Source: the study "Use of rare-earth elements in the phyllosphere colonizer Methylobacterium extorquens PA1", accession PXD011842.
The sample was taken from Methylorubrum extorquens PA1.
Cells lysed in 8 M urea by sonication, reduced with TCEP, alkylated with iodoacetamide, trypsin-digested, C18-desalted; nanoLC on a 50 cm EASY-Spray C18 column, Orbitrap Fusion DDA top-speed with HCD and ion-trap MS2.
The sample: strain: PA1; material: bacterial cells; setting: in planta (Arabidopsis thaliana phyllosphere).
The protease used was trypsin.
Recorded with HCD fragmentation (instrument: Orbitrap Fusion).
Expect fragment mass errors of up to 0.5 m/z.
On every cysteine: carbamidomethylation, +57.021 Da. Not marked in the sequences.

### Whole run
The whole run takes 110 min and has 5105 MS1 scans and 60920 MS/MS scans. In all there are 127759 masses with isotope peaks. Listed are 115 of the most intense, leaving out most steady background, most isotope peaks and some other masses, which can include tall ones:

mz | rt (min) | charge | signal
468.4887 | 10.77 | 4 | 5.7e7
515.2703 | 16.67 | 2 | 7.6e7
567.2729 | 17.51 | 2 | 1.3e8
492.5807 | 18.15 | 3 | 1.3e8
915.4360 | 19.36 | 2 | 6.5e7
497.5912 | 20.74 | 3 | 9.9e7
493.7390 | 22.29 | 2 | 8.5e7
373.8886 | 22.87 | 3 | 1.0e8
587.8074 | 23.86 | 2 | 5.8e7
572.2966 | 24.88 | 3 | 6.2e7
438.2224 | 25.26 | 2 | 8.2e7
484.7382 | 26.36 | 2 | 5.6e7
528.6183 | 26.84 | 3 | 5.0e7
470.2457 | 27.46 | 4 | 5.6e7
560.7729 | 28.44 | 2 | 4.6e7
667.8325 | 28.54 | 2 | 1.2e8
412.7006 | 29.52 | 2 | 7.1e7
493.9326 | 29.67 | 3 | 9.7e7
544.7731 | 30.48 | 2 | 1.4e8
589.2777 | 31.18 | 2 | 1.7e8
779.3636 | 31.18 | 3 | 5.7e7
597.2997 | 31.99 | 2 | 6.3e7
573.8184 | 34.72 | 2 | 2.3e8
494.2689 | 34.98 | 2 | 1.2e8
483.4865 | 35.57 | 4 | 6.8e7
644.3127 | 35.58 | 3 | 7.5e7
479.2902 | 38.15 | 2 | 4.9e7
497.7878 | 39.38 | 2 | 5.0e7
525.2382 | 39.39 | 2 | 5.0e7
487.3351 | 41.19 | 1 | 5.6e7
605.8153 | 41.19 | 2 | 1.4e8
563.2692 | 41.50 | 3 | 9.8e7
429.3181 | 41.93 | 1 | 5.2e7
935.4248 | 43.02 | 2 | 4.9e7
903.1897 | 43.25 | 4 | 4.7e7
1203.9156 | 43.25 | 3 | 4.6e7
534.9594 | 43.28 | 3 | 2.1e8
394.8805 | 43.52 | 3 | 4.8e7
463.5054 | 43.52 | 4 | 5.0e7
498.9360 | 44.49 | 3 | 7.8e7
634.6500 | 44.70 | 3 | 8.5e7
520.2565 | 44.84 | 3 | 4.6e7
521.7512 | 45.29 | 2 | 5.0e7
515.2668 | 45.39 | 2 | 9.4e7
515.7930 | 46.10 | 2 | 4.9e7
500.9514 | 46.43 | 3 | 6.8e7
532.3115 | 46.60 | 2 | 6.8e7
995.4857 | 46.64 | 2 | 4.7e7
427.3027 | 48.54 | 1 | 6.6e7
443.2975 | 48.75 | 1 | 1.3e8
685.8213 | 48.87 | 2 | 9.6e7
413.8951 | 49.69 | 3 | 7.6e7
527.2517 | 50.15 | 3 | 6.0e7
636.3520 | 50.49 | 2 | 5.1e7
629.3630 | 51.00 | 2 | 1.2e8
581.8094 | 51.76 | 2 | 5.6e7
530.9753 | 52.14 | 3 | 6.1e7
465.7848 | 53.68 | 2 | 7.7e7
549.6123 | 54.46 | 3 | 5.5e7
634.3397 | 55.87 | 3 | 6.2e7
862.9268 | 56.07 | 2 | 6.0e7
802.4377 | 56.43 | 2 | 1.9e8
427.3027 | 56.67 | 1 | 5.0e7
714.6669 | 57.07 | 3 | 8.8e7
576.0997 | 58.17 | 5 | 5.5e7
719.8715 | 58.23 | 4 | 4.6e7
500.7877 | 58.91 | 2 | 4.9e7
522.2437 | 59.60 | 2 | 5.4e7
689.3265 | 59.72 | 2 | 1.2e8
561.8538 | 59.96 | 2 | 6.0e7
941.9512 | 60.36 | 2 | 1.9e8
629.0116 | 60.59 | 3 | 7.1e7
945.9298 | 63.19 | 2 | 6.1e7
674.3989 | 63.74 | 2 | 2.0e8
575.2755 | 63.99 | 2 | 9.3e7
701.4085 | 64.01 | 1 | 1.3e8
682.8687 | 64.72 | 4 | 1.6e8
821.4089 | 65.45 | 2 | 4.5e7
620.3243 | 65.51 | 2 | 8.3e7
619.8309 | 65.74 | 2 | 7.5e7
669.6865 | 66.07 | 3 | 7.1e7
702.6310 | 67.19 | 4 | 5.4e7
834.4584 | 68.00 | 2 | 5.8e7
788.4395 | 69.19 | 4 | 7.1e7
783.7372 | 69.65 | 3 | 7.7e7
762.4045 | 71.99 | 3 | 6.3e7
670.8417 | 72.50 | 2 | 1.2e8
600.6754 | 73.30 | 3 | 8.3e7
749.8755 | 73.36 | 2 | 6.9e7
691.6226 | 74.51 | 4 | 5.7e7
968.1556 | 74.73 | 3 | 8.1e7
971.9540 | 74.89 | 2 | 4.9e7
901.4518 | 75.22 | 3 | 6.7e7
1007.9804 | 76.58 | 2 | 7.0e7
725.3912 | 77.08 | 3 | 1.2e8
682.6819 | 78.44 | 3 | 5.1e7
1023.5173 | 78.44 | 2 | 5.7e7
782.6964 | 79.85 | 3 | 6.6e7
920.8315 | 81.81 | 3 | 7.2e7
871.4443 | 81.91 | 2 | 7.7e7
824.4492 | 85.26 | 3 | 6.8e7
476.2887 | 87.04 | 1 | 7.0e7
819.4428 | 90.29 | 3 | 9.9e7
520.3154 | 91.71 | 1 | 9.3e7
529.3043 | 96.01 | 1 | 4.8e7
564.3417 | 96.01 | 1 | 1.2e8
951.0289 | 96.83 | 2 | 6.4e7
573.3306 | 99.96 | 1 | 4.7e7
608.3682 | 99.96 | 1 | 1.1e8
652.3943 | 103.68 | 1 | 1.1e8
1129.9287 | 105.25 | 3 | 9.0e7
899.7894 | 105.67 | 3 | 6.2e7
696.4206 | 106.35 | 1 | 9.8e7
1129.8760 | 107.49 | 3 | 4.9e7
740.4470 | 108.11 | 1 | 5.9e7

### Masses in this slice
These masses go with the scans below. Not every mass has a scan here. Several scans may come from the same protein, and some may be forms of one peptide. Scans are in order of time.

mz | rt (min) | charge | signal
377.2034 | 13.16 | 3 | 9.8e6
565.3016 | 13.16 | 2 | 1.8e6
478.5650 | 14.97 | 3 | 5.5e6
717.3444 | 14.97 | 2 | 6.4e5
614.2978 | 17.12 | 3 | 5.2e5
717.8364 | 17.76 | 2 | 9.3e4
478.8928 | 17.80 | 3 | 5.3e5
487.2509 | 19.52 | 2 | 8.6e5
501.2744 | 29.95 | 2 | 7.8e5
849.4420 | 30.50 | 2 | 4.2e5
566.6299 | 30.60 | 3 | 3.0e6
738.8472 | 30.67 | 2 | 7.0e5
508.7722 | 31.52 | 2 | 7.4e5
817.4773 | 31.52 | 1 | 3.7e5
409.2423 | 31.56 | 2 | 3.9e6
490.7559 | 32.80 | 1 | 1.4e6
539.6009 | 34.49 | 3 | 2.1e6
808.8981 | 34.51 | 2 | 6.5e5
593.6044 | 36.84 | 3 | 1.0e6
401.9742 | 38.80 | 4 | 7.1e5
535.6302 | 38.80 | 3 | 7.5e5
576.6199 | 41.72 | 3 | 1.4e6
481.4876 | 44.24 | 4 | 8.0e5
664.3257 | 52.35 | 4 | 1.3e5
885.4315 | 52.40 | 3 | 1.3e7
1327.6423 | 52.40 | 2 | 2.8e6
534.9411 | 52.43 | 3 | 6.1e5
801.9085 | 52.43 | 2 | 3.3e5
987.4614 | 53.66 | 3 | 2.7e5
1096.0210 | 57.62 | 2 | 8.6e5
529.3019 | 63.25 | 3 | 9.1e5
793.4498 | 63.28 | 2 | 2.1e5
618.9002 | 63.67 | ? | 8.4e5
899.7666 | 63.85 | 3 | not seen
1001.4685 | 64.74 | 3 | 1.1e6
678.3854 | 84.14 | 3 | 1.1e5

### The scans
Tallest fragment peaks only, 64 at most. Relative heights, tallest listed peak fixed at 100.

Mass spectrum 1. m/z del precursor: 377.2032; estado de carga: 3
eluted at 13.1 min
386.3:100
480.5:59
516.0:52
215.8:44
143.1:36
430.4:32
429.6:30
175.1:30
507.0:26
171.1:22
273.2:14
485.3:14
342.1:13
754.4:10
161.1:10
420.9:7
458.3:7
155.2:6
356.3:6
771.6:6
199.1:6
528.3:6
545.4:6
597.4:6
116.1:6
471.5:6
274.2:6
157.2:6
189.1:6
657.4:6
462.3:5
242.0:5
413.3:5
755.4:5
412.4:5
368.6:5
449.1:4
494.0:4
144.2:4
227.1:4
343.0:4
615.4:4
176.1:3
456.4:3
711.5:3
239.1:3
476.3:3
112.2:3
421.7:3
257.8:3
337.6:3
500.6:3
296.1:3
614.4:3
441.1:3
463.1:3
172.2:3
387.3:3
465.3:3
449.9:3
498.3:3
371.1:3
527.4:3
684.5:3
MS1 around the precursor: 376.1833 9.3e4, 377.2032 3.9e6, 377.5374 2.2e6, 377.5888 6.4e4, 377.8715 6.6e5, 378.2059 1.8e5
Ranking:
#1 VATSPEDVRR, probability 99%
From: Uncharacterized protein (KEC54_21510, A0AAX3WC83, Methylorubrum extorquens)
Ion assignments:
  386.3 y6++
  480.5 y8++
  516.0 y9++
  215.8 y3++
  143.1 a2
  430.4 y3
  429.6 y7++
  175.1 y1
  507.0 y9-H2O++
  171.1 b2
  273.2 y4++
  754.4 y6-NH3
  771.6 y6
  545.4 y4
  755.4 y6-NH3 13C
  456.4 b5
  527.4 y4-H2O

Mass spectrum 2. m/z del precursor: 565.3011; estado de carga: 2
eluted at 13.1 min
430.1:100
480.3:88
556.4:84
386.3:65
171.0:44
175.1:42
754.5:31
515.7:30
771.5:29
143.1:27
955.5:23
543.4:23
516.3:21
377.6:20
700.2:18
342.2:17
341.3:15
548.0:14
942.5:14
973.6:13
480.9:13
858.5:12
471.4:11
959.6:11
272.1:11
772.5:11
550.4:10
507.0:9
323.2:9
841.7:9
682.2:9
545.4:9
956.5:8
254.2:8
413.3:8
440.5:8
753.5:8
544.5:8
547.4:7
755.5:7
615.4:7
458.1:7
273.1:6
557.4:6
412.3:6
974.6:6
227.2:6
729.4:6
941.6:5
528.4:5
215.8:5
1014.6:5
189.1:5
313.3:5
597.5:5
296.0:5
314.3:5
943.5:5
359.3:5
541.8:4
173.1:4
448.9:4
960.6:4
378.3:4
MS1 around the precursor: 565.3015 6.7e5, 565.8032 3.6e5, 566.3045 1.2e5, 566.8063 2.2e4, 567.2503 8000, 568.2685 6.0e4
Same neutral mass as scan 1, at another charge and at about the same time. The peaks in common include scan 1's b2, y1, y4, y6, y6++, y8++ and y9++.
Ranking:
#1 VATSPEDVRR, probability 99%
From: Uncharacterized protein (KEC54_21510, A0AAX3WC83, Methylorubrum extorquens)
Ion assignments:
  430.1 y3 or y7++
  480.3 y8++
  556.4 parent-H2O++
  386.3 y6++
  171.0 b2
  175.1 y1
  515.7 y9++
  771.5 y6
  143.1 a2
  955.5 b9
  700.2 b7
  341.3 b4-H2O
  942.5 y8-NH3
  858.5 y7
  471.4 y8-H2O++
  959.6 y8
  272.1 b3
  772.5 y6 13C
  507.0 y9-H2O++
  682.2 b7-H2O
  545.4 y4
  956.5 b9 13C
  254.2 b3-H2O
  413.3 y3-NH3
  753.5 y6-H2O
  412.3 y3-H2O
  941.6 y8-H2O
  528.4 y4-NH3
  313.3 y2-H2O
  943.5 y8-NH3 13C
  359.3 b4
  960.6 y8 13C

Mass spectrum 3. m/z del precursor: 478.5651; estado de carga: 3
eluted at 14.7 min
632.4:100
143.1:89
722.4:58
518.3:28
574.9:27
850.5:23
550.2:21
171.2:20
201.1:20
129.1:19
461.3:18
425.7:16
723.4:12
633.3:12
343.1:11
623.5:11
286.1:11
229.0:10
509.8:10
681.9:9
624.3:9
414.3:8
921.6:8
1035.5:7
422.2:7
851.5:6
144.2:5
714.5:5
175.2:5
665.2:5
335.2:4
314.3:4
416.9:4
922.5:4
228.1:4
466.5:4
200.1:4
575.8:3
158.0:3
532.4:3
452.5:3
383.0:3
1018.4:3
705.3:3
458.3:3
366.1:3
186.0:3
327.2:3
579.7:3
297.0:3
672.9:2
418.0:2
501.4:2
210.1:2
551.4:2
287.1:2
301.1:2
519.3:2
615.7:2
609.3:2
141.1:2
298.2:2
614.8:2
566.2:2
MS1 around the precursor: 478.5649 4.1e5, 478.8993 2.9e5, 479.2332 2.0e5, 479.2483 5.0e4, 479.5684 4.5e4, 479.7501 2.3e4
Ranking:
#1 AVDLNAKGDQSCR, probability 99%
From: Uncharacterized protein (KEC54_21510, A0AAX3WC83, Methylorubrum extorquens)
Ion assignments:
  632.4 y11++
  143.1 a2
  722.4 y6
  518.3 y9++
  574.9 y10++
  850.5 y7
  550.2 y4 or b11++
  171.2 b2
  461.3 y8++
  425.7 y7++
  723.4 y6 13C
  623.5 y11-H2O++
  286.1 b3
  681.9 y12++
  921.6 y8
  1035.5 y9
  422.2 y3
  851.5 y7 13C
  175.2 y1
  665.2 y5
  335.2 y2
  922.5 y8 13C
  705.3 y6-NH3

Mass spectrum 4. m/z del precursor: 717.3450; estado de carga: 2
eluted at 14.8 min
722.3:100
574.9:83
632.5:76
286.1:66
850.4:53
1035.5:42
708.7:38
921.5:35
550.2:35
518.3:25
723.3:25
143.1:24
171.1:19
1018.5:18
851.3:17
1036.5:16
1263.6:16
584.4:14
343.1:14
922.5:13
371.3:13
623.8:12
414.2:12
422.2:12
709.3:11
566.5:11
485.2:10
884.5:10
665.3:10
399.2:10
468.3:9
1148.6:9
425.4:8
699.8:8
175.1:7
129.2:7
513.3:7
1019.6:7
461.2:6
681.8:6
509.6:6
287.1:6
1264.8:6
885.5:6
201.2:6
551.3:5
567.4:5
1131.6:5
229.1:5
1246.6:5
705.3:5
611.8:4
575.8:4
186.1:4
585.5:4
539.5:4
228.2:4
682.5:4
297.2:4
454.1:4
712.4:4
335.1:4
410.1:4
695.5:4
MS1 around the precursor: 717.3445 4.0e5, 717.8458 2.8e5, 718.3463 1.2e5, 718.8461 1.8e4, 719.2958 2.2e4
The same neutral mass as scan 3, in a different charge state and at about the same time. Recurring here: scan 3's y7, y8, y8++, y9, y9++, y10++, y11++ and y12++.
Ranking:
#1 AVDLNAKGDQSCR, probability 99%
From: Uncharacterized protein (KEC54_21510, A0AAX3WC83, Methylorubrum extorquens)
Ion assignments:
  722.3 y6
  574.9 y10++
  632.5 y11++
  286.1 b3
  850.4 y7
  1035.5 y9
  708.7 parent-H2O++
  921.5 y8
  550.2 y4
  518.3 y9++
  723.3 y6 13C
  143.1 a2
  171.1 b2
  1018.5 y9-NH3
  851.3 y7 13C
  1036.5 y9 13C
  1263.6 y11
  584.4 b6
  922.5 y8 13C
  371.3 a4
  422.2 y3
  485.2 a5
  884.5 b9
  665.3 y5
  399.2 b4
  1148.6 y10
  175.1 y1
  513.3 b5
  1019.6 y9-NH3 13C
  461.2 y8++
  681.8 y12++
  1264.8 y11 13C
  885.5 b9 13C
  551.3 y4 13C
  1131.6 y10-NH3
  1246.6 y11-NH3
  705.3 y6-NH3
  585.5 b6 13C
  712.4 b7
  335.1 y2
  695.5 b7-NH3

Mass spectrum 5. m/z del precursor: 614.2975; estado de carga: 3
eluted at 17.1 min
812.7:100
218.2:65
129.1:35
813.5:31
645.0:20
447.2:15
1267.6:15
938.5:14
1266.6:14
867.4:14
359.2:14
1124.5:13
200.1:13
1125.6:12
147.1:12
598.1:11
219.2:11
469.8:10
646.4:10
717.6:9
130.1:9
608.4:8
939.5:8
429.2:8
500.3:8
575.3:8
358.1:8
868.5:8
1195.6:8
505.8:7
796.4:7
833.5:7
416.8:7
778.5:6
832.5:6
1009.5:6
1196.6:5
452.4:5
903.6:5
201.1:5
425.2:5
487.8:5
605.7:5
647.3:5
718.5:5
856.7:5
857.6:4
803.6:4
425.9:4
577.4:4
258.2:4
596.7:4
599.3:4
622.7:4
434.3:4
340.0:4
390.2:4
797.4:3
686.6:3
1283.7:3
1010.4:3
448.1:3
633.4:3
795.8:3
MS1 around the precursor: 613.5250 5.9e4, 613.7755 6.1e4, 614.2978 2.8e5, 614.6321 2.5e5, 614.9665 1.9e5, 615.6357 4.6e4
Ranking:
#1 [Gln->pyro-Glu]-QSENRPTAAADAAKGGDAK, probability 99%
From: Uncharacterized protein (KEC54_21510, A0AAX3WC83, Methylorubrum extorquens)
Ion assignments:
  812.7 b17++
  218.2 y2
  129.1 y1-H2O
  447.2 y5
  938.5 b9
  1266.6 b13
  867.4 b8
  359.2 y8++
  1124.5 b11
  200.1 y2-H2O
  1125.6 b11 13C
  147.1 y1
  598.1 b12++ or b5
  469.8 b9++
  646.4 y7
  717.6 b15-H2O++ or y8
  608.4 parent-H2O+++
  939.5 b9 13C
  429.2 y5-H2O
  575.3 y6
  868.5 b8 13C
  1195.6 b12
  796.4 b7
  416.8 y9++
  832.5 y9
  1009.5 b10
  1196.6 b12 13C
  452.4 y10++
  903.6 y10
  425.2 b4-NH3
  487.8 y11++
  647.3 y7 13C
  434.3 b8++
  390.2 y4
  797.4 b7 13C
  1010.4 b10 13C
  448.1 y5 13C

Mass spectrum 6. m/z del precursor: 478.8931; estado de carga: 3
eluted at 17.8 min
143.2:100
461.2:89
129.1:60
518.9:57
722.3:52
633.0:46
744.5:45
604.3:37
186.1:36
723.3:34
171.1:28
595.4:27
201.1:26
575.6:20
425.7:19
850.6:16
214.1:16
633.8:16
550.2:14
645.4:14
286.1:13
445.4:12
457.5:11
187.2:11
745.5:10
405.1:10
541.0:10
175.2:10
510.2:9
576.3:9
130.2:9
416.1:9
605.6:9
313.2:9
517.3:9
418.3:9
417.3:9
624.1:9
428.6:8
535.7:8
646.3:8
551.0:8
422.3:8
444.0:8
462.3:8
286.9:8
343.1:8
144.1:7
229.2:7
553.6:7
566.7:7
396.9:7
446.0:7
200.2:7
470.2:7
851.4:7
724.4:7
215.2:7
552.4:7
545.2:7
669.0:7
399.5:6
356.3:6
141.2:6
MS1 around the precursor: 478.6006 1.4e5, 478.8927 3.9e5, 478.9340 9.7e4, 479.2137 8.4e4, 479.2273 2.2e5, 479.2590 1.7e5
Compared with scan 4, this peptide measures about 0.98 Da heavier. Shared peaks include that scan's b2, b3, y1, y4, y6, y8++ and y11++.
Ranking:
#1 AVDLN[Deamidated]AKGDQSCR, probability 98%
From: Uncharacterized protein (KEC54_21510, A0AAX3WC83, Methylorubrum extorquens)
Ion assignments:
  143.2 a2
  461.2 y8++
  518.9 y9++
  722.3 y6
  633.0 y11++
  171.1 b2
  575.6 y10++
  425.7 y7++
  550.2 y4
  286.1 b3
  405.1 y3-NH3
  175.2 y1

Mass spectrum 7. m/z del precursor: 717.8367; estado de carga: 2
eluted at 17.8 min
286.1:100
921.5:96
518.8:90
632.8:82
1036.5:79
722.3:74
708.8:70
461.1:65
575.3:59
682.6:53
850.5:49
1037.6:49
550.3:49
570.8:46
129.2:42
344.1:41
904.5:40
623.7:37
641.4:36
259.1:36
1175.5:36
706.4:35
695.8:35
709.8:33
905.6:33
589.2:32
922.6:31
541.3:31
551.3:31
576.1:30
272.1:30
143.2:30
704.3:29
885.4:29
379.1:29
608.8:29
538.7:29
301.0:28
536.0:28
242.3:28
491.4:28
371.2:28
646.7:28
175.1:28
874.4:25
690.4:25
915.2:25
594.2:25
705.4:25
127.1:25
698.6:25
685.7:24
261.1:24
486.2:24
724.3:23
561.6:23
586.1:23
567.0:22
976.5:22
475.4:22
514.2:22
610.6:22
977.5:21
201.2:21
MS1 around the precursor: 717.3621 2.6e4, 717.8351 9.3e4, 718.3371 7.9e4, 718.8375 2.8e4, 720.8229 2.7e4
Same neutral mass as scan 6, at another charge and at about the same time. Shared peaks include that scan's b3, y1, y4, y6, y8++, y9++, y10++ and y11++.
Ranking:
#1 AVDLN[Deamidated]AKGDQSCR, probability 99%
From: Uncharacterized protein (KEC54_21510, A0AAX3WC83, Methylorubrum extorquens)
Ion assignments:
  286.1 b3
  921.5 y8
  518.8 y9++
  632.8 y11++
  1036.5 y9
  722.3 y6
  708.8 parent-H2O++
  461.1 y8++
  575.3 y10++
  682.6 y12++
  850.5 y7
  1037.6 y9 13C
  550.3 y4
  922.6 y8 13C
  143.2 a2
  704.3 y6-H2O
  885.4 b9
  371.2 a4
  175.1 y1
  514.2 b5

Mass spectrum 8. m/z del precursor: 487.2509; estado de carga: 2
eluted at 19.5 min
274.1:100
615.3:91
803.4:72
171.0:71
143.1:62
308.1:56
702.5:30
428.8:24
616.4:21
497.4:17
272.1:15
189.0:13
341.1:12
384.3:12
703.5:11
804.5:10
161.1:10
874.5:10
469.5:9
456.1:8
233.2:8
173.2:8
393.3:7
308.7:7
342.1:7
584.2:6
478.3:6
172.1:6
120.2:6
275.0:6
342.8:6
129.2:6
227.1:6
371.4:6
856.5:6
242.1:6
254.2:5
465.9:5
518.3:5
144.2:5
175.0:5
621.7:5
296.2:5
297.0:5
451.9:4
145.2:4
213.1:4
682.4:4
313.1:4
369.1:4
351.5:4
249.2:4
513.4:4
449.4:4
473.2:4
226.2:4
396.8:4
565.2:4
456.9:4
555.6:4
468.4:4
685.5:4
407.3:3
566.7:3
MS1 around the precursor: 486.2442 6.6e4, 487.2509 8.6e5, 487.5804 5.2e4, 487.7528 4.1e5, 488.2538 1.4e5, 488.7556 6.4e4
Against scan 2, this peptide measures about 156.10 Da lighter. The peaks in common include scan 2's b2, b3 and y1. Shifted by that mass, divided by the ion's charge: scan 2's y6 to 615.3 (y5 here), y6++ to 308.1 (y5++ here), y7 to 702.5 (y6 here), y8 to 803.4 (y7 here).
Ranking:
#1 VATSPEDVR, probability 99%
From: Uncharacterized protein (KEC54_21510, A0AAX3WC83, Methylorubrum extorquens)
Ion assignments:
  274.1 y2
  615.3 y5
  803.4 y7
  171.0 b2
  143.1 a2
  308.1 y5++
  702.5 y6
  428.8 y8-H2O++
  616.4 y5 13C
  272.1 b3
  341.1 b4-H2O
  703.5 y6 13C
  804.5 y7 13C
  874.5 y8
  456.1 b5
  856.5 y8-H2O
  254.2 b3-H2O
  518.3 y4
  175.0 y1
  682.4 b7-H2O

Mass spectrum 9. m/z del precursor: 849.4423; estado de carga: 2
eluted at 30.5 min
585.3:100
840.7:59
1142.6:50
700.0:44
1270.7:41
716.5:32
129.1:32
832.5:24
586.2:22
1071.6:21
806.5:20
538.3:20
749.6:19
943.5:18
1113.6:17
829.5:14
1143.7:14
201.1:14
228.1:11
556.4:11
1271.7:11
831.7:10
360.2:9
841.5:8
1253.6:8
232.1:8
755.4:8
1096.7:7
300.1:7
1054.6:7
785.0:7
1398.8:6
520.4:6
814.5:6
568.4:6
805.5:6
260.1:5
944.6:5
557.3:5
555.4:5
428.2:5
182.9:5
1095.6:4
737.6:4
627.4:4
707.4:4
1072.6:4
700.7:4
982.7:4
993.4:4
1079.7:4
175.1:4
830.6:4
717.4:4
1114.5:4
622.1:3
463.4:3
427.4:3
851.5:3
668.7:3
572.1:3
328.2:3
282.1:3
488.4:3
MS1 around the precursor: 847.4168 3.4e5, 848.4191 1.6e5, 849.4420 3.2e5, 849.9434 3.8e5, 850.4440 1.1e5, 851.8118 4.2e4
Ranking:
#1 EAVKQAQNLMPQQGR, probability 99%
From: Uncharacterized protein (KEC54_21510, A0AAX3WC83, Methylorubrum extorquens)
Ion assignments:
  585.3 y5
  840.7 parent-H2O++
  1142.6 y10
  700.0 y12++
  1270.7 y11
  716.5 y6
  586.2 y5 13C
  1071.6 y9
  538.3 b5-H2O
  749.6 y13++
  943.5 y8
  1113.6 b10
  829.5 y7
  1143.7 y10 13C
  201.1 b2
  556.4 b5
  1271.7 y11 13C
  360.2 y3
  1253.6 y11-NH3
  232.1 y2
  755.4 b7
  1096.7 b10-NH3
  300.1 b3
  1054.6 y9-NH3
  785.0 y14++
  1398.8 y12
  568.4 y5-NH3
  944.6 y8 13C
  557.3 b5 13C
  428.2 b4
  1095.6 b10-H2O
  737.6 b7-H2O
  627.4 b6
  1072.6 y9 13C
  982.7 b9
  175.1 y1
  830.6 y7 13C
  717.4 y6 13C
  1114.5 b10 13C
  851.5 b8-H2O
  282.1 b3-H2O
  488.4 y4

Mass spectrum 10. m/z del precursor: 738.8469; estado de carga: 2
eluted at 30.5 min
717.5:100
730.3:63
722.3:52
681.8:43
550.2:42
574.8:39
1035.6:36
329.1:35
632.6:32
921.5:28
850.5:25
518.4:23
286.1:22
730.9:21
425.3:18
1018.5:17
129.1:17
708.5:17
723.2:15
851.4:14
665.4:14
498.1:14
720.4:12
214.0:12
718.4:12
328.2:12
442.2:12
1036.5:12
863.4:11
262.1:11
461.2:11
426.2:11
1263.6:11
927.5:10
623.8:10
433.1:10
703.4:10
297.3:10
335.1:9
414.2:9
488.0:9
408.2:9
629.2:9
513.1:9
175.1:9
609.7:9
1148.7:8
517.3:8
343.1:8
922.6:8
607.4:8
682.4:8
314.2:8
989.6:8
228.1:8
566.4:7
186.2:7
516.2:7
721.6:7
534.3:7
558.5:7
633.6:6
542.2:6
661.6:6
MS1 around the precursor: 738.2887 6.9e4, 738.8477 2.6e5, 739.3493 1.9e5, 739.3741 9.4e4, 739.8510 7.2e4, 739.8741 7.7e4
Relative to scan 4, this peptide measures about 43.00 Da heavier. The peaks in common include scan 4's y8++, y9, y9++, y10, y10++, y11, y11++ and y12++. Shifted by that mass: that scan's b2 to 214.0, b3 to 329.1, b4 to 442.2, b9 to 927.5.
Ranking:
#1 [Carbamyl]-AVDLNAKGDQSCR, probability 80%
From: Uncharacterized protein (KEC54_21510, A0AAX3WC83, Methylorubrum extorquens), if the peptide is right
Ion assignments:
  730.3 parent-H2O++
  722.3 y6
  681.8 y12++
  550.2 y4
  574.8 y10++
  1035.6 y9
  329.1 b3
  632.6 y11++
  921.5 y8
  850.5 y7
  518.4 y9++
  1018.5 y9-NH3
  723.2 y6 13C
  851.4 y7 13C
  665.4 y5
  214.0 b2
  442.2 b4
  1036.5 y9 13C
  461.2 y8++
  1263.6 y11
  927.5 b9
  335.1 y2
  414.2 a4
  175.1 y1
  1148.7 y10
  922.6 y8 13C
  186.2 a2

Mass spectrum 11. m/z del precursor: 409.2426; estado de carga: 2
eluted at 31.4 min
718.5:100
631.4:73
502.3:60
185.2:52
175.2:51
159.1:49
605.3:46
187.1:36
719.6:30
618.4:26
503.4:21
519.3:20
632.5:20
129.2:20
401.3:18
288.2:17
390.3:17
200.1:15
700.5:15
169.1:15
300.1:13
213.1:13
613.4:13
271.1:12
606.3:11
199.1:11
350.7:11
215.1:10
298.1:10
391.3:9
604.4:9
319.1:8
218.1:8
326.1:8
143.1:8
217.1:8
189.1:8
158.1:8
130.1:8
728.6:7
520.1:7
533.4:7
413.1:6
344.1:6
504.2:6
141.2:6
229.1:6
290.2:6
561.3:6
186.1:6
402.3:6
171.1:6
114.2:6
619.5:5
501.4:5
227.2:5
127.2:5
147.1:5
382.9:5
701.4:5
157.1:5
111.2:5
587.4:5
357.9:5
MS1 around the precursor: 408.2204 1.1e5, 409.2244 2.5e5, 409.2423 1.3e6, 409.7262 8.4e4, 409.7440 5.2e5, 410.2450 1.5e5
Ranking:
#1 VSETLLR, probability 99%
From: ATP synthase subunit b 1 (atpF1, A9VYW7, Methylorubrum extorquens)
Ion assignments:
  718.5 y6
  631.4 y5
  502.3 y4
  175.2 y1
  159.1 a2
  187.1 b2
  719.6 y6 13C
  503.4 y4 13C
  632.5 y5 13C
  401.3 y3
  288.2 y2
  700.5 y6-H2O
  169.1 b2-H2O
  613.4 y5-H2O
  298.1 b3-H2O
  158.1 y1-NH3
  402.3 y3 13C
  157.1 y1-H2O

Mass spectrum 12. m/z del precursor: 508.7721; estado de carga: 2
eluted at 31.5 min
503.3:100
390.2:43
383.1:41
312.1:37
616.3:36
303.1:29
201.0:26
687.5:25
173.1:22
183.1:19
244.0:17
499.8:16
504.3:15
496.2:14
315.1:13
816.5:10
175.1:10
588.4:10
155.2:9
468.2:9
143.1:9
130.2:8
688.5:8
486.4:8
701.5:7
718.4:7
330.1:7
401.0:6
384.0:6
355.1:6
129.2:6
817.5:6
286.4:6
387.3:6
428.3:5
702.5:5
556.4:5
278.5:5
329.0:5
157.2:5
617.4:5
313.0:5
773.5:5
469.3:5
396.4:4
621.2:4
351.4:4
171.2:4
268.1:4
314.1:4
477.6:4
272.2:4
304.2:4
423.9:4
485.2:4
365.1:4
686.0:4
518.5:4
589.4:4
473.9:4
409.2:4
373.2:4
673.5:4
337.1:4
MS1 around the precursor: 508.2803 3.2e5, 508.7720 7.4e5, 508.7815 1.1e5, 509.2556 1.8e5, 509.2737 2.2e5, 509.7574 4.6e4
Ranking:
#1 EAEAIISGAR, probability 99%
From: ATP synthase subunit b 1 (atpF1, A9VYW7, Methylorubrum extorquens)
Ion assignments:
  503.3 y5
  390.2 y4
  383.1 b4-H2O
  312.1 b3-H2O
  616.3 y6
  303.1 y3
  201.0 b2
  687.5 y7
  173.1 a2
  183.1 b2-H2O
  499.8 parent-H2O++
  504.3 y5 13C
  496.2 b5-H2O
  816.5 y8
  175.1 y1
  688.5 y7 13C
  330.1 b3
  384.0 b4-H2O 13C
  817.5 y8 13C
  157.2 y1-H2O
  617.4 y6 13C
  485.2 y5-H2O

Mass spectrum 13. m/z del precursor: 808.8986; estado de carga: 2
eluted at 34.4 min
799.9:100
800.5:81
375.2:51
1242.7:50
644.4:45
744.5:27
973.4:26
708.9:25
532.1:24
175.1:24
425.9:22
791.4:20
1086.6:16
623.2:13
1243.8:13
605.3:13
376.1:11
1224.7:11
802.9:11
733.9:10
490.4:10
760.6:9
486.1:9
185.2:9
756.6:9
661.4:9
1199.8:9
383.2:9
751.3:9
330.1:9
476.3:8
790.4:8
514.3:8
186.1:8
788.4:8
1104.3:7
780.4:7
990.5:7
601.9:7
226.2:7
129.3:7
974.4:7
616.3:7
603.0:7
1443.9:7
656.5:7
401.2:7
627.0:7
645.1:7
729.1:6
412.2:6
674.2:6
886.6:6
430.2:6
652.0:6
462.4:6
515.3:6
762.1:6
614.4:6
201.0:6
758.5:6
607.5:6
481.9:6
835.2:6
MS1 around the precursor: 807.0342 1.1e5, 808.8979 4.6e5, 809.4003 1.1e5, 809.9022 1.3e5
Against scan 12, the neutral mass is about 600.25 Da heavier. Shared peaks include that scan's b2, b3 and y1. Shifted by that mass: that scan's y4 to 990.5 (y9 here).
Ranking:
#1 EAEAIISGAREDAER, probability 99%
From: ATP synthase subunit b 1 (atpF1, A9VYW7, Methylorubrum extorquens)
Ion assignments:
  799.9 parent-H2O++
  375.2 y3
  1242.7 b12
  644.4 y12++
  744.5 y14++
  973.4 y9-NH3
  708.9 y13++
  175.1 y1
  1086.6 y10-NH3
  1243.8 b12 13C
  376.1 y3 13C
  1224.7 b12-H2O
  490.4 y4
  486.1 a5
  1199.8 y11-NH3
  383.2 b4-H2O
  330.1 b3
  514.3 b5
  990.5 y9
  974.4 y9-NH3 13C
  401.2 b4
  886.6 y8-NH3
  201.0 b2
  758.5 y6-NH3

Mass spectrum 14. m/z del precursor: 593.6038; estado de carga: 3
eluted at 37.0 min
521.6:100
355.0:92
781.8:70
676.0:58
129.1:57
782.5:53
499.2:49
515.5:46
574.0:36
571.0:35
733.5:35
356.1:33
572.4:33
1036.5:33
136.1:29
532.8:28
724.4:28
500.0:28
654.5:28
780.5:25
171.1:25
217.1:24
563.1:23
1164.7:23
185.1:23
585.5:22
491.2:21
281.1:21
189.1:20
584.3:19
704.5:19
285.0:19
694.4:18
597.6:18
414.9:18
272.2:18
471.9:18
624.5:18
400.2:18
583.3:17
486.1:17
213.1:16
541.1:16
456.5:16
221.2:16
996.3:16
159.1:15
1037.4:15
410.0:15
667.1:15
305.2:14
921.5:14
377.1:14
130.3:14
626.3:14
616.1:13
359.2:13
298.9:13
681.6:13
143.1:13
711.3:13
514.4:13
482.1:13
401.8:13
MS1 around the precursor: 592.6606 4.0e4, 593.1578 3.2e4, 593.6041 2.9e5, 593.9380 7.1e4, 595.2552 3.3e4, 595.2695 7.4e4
Ranking: no confident match

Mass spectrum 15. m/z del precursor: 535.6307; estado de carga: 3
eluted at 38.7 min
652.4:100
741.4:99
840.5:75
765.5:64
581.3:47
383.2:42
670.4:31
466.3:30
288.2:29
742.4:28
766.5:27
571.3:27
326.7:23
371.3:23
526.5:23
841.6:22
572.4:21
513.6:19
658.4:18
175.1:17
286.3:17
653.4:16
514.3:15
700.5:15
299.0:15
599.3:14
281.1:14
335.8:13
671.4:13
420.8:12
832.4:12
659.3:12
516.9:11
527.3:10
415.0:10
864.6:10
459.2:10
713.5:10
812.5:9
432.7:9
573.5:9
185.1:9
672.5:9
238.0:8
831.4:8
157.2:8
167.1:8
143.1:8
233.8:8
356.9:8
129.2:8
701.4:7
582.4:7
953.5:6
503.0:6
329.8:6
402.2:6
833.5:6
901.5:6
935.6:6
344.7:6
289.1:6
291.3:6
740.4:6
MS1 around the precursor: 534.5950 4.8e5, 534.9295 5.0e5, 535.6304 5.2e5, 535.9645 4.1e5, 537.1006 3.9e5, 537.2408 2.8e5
Ranking:
#1 LREEAAAVLADYKR, probability 99%
From: ATP synthase subunit b 1 (atpF1, A9VYW7, Methylorubrum extorquens)
Ion assignments:
  652.4 y5
  741.4 b7
  840.5 b8
  765.5 y6
  581.3 y4
  383.2 y6++
  670.4 b6
  466.3 y3
  742.4 b7 13C
  766.5 y6 13C
  571.3 a5
  326.7 y5++ or b6-H2O++
  371.3 a3 or b7++
  841.6 b8 13C
  175.1 y1
  653.4 y5 13C
  599.3 b5
  335.8 b6++
  671.4 b6 13C
  420.8 b8++
  864.6 y7
  432.7 y7++
  157.2 y1-H2O
  233.8 y3++
  953.5 b9

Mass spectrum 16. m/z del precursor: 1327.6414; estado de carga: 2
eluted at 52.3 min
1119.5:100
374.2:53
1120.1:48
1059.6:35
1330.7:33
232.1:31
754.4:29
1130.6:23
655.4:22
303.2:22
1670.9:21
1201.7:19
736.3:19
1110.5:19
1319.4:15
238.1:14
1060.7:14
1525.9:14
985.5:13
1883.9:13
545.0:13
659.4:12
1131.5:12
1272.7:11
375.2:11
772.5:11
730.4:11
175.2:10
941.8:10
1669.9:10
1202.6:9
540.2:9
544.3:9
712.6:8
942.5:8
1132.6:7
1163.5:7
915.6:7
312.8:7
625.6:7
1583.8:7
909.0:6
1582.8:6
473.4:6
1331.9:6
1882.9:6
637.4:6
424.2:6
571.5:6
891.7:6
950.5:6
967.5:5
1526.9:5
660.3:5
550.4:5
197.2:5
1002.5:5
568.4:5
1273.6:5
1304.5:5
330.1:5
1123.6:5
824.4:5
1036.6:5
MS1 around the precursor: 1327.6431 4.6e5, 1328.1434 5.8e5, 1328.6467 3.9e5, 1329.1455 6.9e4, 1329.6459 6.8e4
Ranking:
#1 ESGGSPGTVGGVSGPVGAAAGSGQADAVAAGR, probability 99%
From: Uncharacterized protein (KEC54_21510, A0AAX3WC83, Methylorubrum extorquens)
Ion assignments:
  1119.5 y27++
  374.2 y4
  1059.6 y12
  232.1 y2
  754.4 b9-H2O
  1130.6 y13
  655.4 b8-H2O
  303.2 y3
  1201.7 y14
  1060.7 y12 13C
  1525.9 y18
  985.5 b12
  659.4 y7
  1131.5 y13 13C
  1272.7 y15
  375.2 y4 13C
  772.5 b9
  730.4 y8
  175.2 y1
  1669.9 y20
  1202.6 y14 13C
  544.3 a7 or y6
  915.6 y10
  1583.8 y19 13C
  1582.8 y19
  473.4 y5
  1882.9 y23
  967.5 b12-H2O
  1526.9 y18 13C
  660.3 y7 13C
  1002.5 y11
  1273.6 y15 13C

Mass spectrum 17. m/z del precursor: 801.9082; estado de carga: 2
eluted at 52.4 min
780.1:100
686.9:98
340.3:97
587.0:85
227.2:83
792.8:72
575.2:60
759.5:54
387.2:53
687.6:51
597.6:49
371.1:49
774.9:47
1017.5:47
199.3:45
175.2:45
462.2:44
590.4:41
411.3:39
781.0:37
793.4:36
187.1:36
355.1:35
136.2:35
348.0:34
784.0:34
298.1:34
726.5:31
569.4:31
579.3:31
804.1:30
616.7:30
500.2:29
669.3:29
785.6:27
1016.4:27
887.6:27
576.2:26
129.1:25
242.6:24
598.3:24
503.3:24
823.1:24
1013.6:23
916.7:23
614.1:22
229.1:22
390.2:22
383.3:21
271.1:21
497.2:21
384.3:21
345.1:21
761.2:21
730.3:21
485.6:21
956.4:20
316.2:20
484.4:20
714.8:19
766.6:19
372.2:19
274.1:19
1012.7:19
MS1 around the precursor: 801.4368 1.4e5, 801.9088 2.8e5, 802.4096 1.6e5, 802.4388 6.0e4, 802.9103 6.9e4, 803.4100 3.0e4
Against scan 12, the neutral mass is about 586.27 Da heavier. Recurring here: that scan's y1, y4, y5 and y6. Moved by the same mass: that scan's b3 to 916.7 (b8 here).
Ranking:
#1 TEAEREAEAIISGAR, probability 99%
From: ATP synthase subunit b 1 (atpF1, A9VYW7, Methylorubrum extorquens)
Ion assignments:
  686.9 y13++
  587.0 y11++
  792.8 parent-H2O++
  175.2 y1
  569.4 b5-H2O
  616.7 y6
  1016.4 y10
  887.6 y9
  503.3 y5
  916.7 b8
  390.2 y4
  274.1 a3

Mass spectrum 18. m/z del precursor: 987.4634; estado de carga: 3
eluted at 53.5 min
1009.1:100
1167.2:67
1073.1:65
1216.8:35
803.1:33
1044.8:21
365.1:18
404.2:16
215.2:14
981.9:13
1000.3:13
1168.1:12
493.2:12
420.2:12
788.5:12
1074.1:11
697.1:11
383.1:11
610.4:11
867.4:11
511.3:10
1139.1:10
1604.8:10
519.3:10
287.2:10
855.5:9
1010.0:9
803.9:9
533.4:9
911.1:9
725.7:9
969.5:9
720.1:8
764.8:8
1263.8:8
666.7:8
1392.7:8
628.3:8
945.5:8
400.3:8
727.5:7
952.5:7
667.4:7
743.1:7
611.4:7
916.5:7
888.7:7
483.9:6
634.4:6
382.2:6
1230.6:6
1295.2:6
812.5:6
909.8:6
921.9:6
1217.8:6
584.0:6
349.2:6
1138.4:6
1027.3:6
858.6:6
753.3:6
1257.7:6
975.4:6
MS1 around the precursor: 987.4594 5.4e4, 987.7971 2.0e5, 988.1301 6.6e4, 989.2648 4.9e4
Ranking:
#1 ELGTQVGMGAPVSEPDYGQQKGPN[Deamidated]DTAGR, probability 98%
From: Uncharacterized protein (KEC54_21510, A0AAX3WC83, Methylorubrum extorquens)
Ion assignments:
  1009.1 y19++
  1167.2 y23++
  1073.1 y21++
  1216.8 y24++
  803.1 y15++
  1044.8 y20++
  404.2 y4
  215.2 a2
  788.5 y8 or a8
  697.1 y13++ or y20+++
  610.4 b6-H2O
  867.4 y16++
  511.3 b5-H2O
  1604.8 y15
  519.3 y5
  855.5 b9-H2O
  911.1 y17++
  1392.7 y13
  628.3 b6
  727.5 b15++
  667.4 b7-H2O
  916.5 y9
  634.4 y6
  858.6 y16-H2O++

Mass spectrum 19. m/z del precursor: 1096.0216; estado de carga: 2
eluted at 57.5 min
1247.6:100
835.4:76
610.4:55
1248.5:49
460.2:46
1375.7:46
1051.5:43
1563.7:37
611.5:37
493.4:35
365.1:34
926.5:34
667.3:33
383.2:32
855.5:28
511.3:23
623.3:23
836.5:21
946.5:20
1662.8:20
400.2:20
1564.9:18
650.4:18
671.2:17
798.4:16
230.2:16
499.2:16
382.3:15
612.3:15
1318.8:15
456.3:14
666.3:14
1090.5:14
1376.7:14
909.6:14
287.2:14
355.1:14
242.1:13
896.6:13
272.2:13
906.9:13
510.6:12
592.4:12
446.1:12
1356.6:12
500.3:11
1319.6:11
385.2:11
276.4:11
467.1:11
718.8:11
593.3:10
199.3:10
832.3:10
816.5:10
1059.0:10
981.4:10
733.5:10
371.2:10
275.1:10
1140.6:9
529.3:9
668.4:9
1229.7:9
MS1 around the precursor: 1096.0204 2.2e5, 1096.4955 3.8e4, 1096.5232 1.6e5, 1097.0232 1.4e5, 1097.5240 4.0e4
Ranking:
#1 ELGTQVGMGAPVSEPDYGQQK, probability 99%
From: Uncharacterized protein (KEC54_21510, A0AAX3WC83, Methylorubrum extorquens)
Ion assignments:
  1247.6 y11
  835.4 y7
  610.4 b6-H2O
  1248.5 y11 13C
  460.2 y4
  1375.7 y13
  1051.5 y9
  1563.7 y15
  926.5 b10-H2O
  667.3 b7-H2O
  383.2 b4-H2O
  855.5 b9-H2O
  511.3 b5-H2O
  623.3 y5
  836.5 y7 13C
  946.5 y18++ or y8-H2O
  1662.8 y16
  1564.9 y15 13C
  798.4 b8-H2O
  1318.8 y12
  1376.7 y13 13C
  272.2 a3
  1356.6 b14
  1319.6 y12 13C
  385.2 y3-H2O
  816.5 b8
  275.1 y2
  1140.6 b12
  529.3 b5
  1229.7 y11-H2O

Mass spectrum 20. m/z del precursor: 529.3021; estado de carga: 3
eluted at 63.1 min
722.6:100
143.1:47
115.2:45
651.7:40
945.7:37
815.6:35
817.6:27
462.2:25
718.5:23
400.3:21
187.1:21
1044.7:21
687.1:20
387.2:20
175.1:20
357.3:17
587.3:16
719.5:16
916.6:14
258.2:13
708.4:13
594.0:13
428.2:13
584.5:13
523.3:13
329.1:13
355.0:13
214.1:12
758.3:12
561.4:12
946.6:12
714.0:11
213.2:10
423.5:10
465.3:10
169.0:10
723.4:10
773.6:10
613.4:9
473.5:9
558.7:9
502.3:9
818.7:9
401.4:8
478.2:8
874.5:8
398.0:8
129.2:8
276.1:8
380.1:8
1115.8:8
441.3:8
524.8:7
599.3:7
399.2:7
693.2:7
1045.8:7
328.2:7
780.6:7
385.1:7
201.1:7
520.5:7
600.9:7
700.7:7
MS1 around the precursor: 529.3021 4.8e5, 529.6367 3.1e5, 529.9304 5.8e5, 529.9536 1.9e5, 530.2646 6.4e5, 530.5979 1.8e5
Relative to scan 11, this peptide measures about 768.41 Da heavier. Recurring here: that scan's y1, y3, y4 and y6.
Ranking:
#1 AAAADAAVKVSETLLR, probability 99%
From: ATP synthase subunit b 1 (atpF1, A9VYW7, Methylorubrum extorquens)
Ion assignments:
  722.6 y14++
  143.1 b2
  115.2 a2
  651.7 y12++
  945.7 y8
  817.6 y7
  718.5 y6
  400.3 b5
  1044.7 y9
  687.1 y13++
  175.1 y1
  594.0 y11++
  584.5 b13-H2O++
  214.1 b3
  758.3 y15++
  946.6 y8 13C
  613.4 y5-H2O
  473.5 y8++
  558.7 y10++
  502.3 y4
  818.7 y7 13C
  401.4 y3
  478.2 b11++
  1115.8 y10
  1045.8 y9 13C

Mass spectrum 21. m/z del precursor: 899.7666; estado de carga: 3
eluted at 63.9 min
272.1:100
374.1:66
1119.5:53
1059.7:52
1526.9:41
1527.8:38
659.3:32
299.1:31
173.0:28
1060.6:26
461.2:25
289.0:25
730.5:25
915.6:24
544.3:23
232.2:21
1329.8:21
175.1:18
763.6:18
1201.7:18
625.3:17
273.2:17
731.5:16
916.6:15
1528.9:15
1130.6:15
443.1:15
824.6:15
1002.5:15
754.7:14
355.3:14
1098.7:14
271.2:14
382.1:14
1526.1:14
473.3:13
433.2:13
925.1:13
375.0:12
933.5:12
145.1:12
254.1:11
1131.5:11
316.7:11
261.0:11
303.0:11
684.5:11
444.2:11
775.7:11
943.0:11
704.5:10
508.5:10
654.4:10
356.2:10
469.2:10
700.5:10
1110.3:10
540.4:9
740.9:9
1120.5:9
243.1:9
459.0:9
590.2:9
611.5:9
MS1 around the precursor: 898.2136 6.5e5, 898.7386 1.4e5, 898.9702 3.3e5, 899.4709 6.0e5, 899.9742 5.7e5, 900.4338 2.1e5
Compared with scan 16, this peptide measures about 43.01 Da heavier. Recurring here: scan 16's y7, y8, y10, y11, y12, y13, y14 and y27++.
Ranking:
#1 [Carbamyl]-ESGGSPGTVGGVSGPVGAAAGSGQADAVAAGR, probability 85%
From: Uncharacterized protein (KEC54_21510, A0AAX3WC83, Methylorubrum extorquens)
Ion assignments:
  374.1 y4 or b4
  1119.5 y27++
  1059.7 y12
  659.3 y7
  299.1 b3-H2O
  173.0 b1
  1060.6 y12 13C
  461.2 b5
  289.0 a3
  730.5 y8
  915.6 y10
  544.3 y6
  232.2 y2
  1329.8 y16
  175.1 y1
  763.6 y18++
  1201.7 y14
  916.6 y10 13C
  1130.6 y13
  443.1 b5-H2O
  1002.5 y11
  473.3 y5
  433.2 a5
  145.1 a1
  1131.5 y13 13C
  303.0 y3
  704.5 b17-H2O++
  1110.3 y27-H2O++

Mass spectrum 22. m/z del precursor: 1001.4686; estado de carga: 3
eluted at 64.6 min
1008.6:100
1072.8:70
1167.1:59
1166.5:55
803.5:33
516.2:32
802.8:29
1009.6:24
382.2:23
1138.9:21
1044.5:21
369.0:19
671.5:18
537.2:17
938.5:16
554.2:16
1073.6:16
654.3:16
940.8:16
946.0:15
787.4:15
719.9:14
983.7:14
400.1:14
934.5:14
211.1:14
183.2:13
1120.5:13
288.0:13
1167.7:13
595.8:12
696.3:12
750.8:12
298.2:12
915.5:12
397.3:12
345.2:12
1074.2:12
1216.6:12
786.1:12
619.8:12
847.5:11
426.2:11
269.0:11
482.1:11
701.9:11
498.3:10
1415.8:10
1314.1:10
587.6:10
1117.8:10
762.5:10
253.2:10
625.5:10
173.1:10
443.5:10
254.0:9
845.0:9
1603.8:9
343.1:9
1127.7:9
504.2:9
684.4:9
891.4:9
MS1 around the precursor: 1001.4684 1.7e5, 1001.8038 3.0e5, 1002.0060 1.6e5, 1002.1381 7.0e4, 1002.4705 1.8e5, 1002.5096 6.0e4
Ranking:
#1 [Carbamyl]-ELGTQVGMGAPVSEPDYGQQKGPNDTAGR, probability 35%
From: Uncharacterized protein (KEC54_21510, A0AAX3WC83, Methylorubrum extorquens), if the peptide is right
Ion assignments:
  1008.6 y19++
  1072.8 y21++
  1166.5 y23++
  802.8 y15++
  1044.5 b20++ or y20++
  671.5 b6
  554.2 b5-H2O
  654.3 b6-NH3
  787.4 y8
  696.3 y13++ or y20+++
  915.5 y9
  426.2 b4-H2O
  1415.8 y28++
  173.1 b1
  1603.8 y15
  343.1 b3

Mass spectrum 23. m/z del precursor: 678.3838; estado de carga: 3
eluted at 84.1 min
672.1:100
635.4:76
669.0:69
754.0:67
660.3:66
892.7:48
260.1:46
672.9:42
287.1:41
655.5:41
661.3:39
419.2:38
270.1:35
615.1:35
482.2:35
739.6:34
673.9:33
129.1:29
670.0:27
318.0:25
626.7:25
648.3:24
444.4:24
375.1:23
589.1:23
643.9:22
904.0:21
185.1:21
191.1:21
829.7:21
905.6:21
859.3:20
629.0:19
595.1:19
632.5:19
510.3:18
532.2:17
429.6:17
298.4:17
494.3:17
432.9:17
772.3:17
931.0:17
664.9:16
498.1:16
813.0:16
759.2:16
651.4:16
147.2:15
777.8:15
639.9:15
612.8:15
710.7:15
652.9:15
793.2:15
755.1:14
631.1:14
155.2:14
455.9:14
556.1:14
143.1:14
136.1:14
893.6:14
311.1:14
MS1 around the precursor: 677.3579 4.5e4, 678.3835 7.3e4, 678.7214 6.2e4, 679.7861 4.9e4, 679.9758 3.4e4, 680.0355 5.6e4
Ranking: no confident match

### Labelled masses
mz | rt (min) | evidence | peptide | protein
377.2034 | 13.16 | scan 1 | VATSPEDVRR | Uncharacterized protein (A0AAX3WC83)
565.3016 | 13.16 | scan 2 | VATSPEDVRR | Uncharacterized protein (A0AAX3WC83)
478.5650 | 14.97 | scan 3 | AVDLNAKGDQSCR | Uncharacterized protein (A0AAX3WC83)
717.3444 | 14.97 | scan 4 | AVDLNAKGDQSCR | Uncharacterized protein (A0AAX3WC83)
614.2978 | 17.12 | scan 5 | [Gln->pyro-Glu]-QSENRPTAAADAAKGGDAK | Uncharacterized protein (A0AAX3WC83)
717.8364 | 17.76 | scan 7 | AVDLN[Deamidated]AKGDQSCR | Uncharacterized protein (A0AAX3WC83)
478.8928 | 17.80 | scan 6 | AVDLN[Deamidated]AKGDQSCR | Uncharacterized protein (A0AAX3WC83)
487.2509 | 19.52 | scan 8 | VATSPEDVR | Uncharacterized protein (A0AAX3WC83)
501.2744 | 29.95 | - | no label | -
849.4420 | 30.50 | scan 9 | EAVKQAQNLMPQQGR | Uncharacterized protein (A0AAX3WC83)
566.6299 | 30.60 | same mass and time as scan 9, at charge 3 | EAVKQAQNLMPQQGR | Uncharacterized protein (A0AAX3WC83)
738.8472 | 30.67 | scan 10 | [Carbamyl]-AVDLNAKGDQSCR (uncertain) | Uncharacterized protein (A0AAX3WC83), if the peptide is right
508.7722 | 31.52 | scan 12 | EAEAIISGAR | atpF1
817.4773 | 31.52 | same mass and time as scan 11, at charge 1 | VSETLLR | atpF1
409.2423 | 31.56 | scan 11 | VSETLLR | atpF1
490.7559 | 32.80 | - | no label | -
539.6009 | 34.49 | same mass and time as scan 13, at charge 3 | EAEAIISGAREDAER | atpF1
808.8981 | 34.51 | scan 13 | EAEAIISGAREDAER | atpF1
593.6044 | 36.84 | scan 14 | no label | -
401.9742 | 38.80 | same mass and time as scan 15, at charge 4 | LREEAAAVLADYKR | atpF1
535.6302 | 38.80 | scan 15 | LREEAAAVLADYKR | atpF1
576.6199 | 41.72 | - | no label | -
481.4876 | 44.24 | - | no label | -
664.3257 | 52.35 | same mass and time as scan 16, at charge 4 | ESGGSPGTVGGVSGPVGAAAGSGQADAVAAGR | Uncharacterized protein (A0AAX3WC83)
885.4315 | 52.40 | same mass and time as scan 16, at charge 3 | ESGGSPGTVGGVSGPVGAAAGSGQADAVAAGR | Uncharacterized protein (A0AAX3WC83)
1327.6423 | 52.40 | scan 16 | ESGGSPGTVGGVSGPVGAAAGSGQADAVAAGR | Uncharacterized protein (A0AAX3WC83)
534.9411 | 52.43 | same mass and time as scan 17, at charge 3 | TEAEREAEAIISGAR | atpF1
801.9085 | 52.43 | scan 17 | TEAEREAEAIISGAR | atpF1
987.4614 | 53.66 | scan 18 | ELGTQVGMGAPVSEPDYGQQKGPN[Deamidated]DTAGR | Uncharacterized protein (A0AAX3WC83)
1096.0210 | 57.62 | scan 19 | ELGTQVGMGAPVSEPDYGQQK | Uncharacterized protein (A0AAX3WC83)
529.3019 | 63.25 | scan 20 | AAAADAAVKVSETLLR | atpF1
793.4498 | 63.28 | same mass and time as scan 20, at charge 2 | AAAADAAVKVSETLLR | atpF1
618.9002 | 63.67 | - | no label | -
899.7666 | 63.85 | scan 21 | [Carbamyl]-ESGGSPGTVGGVSGPVGAAAGSGQADAVAAGR | Uncharacterized protein (A0AAX3WC83)
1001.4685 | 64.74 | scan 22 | [Carbamyl]-ELGTQVGMGAPVSEPDYGQQKGPNDTAGR (only a guess) | Uncharacterized protein (A0AAX3WC83), if the peptide is right
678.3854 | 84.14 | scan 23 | no label | -

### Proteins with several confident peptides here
- Scans 1, 2, 3, 4, 5, 6, 7, 8, 9, 16, 18, 19 and 21: 8 peptides of Uncharacterized protein (KEC54_21510, A0AAX3WC83, Methylorubrum extorquens). These scans cover residues 40-68, 99-159 and 180-207 of its 207 residues. Scans 10 and 22 may belong here too.
- Scans 11, 12, 13, 15, 17 and 20: 6 peptides of ATP synthase subunit b 1 (atpF1, A9VYW7, Methylorubrum extorquens). These scans cover residues 50-63, 66-85 and 122-137 of its 162 residues.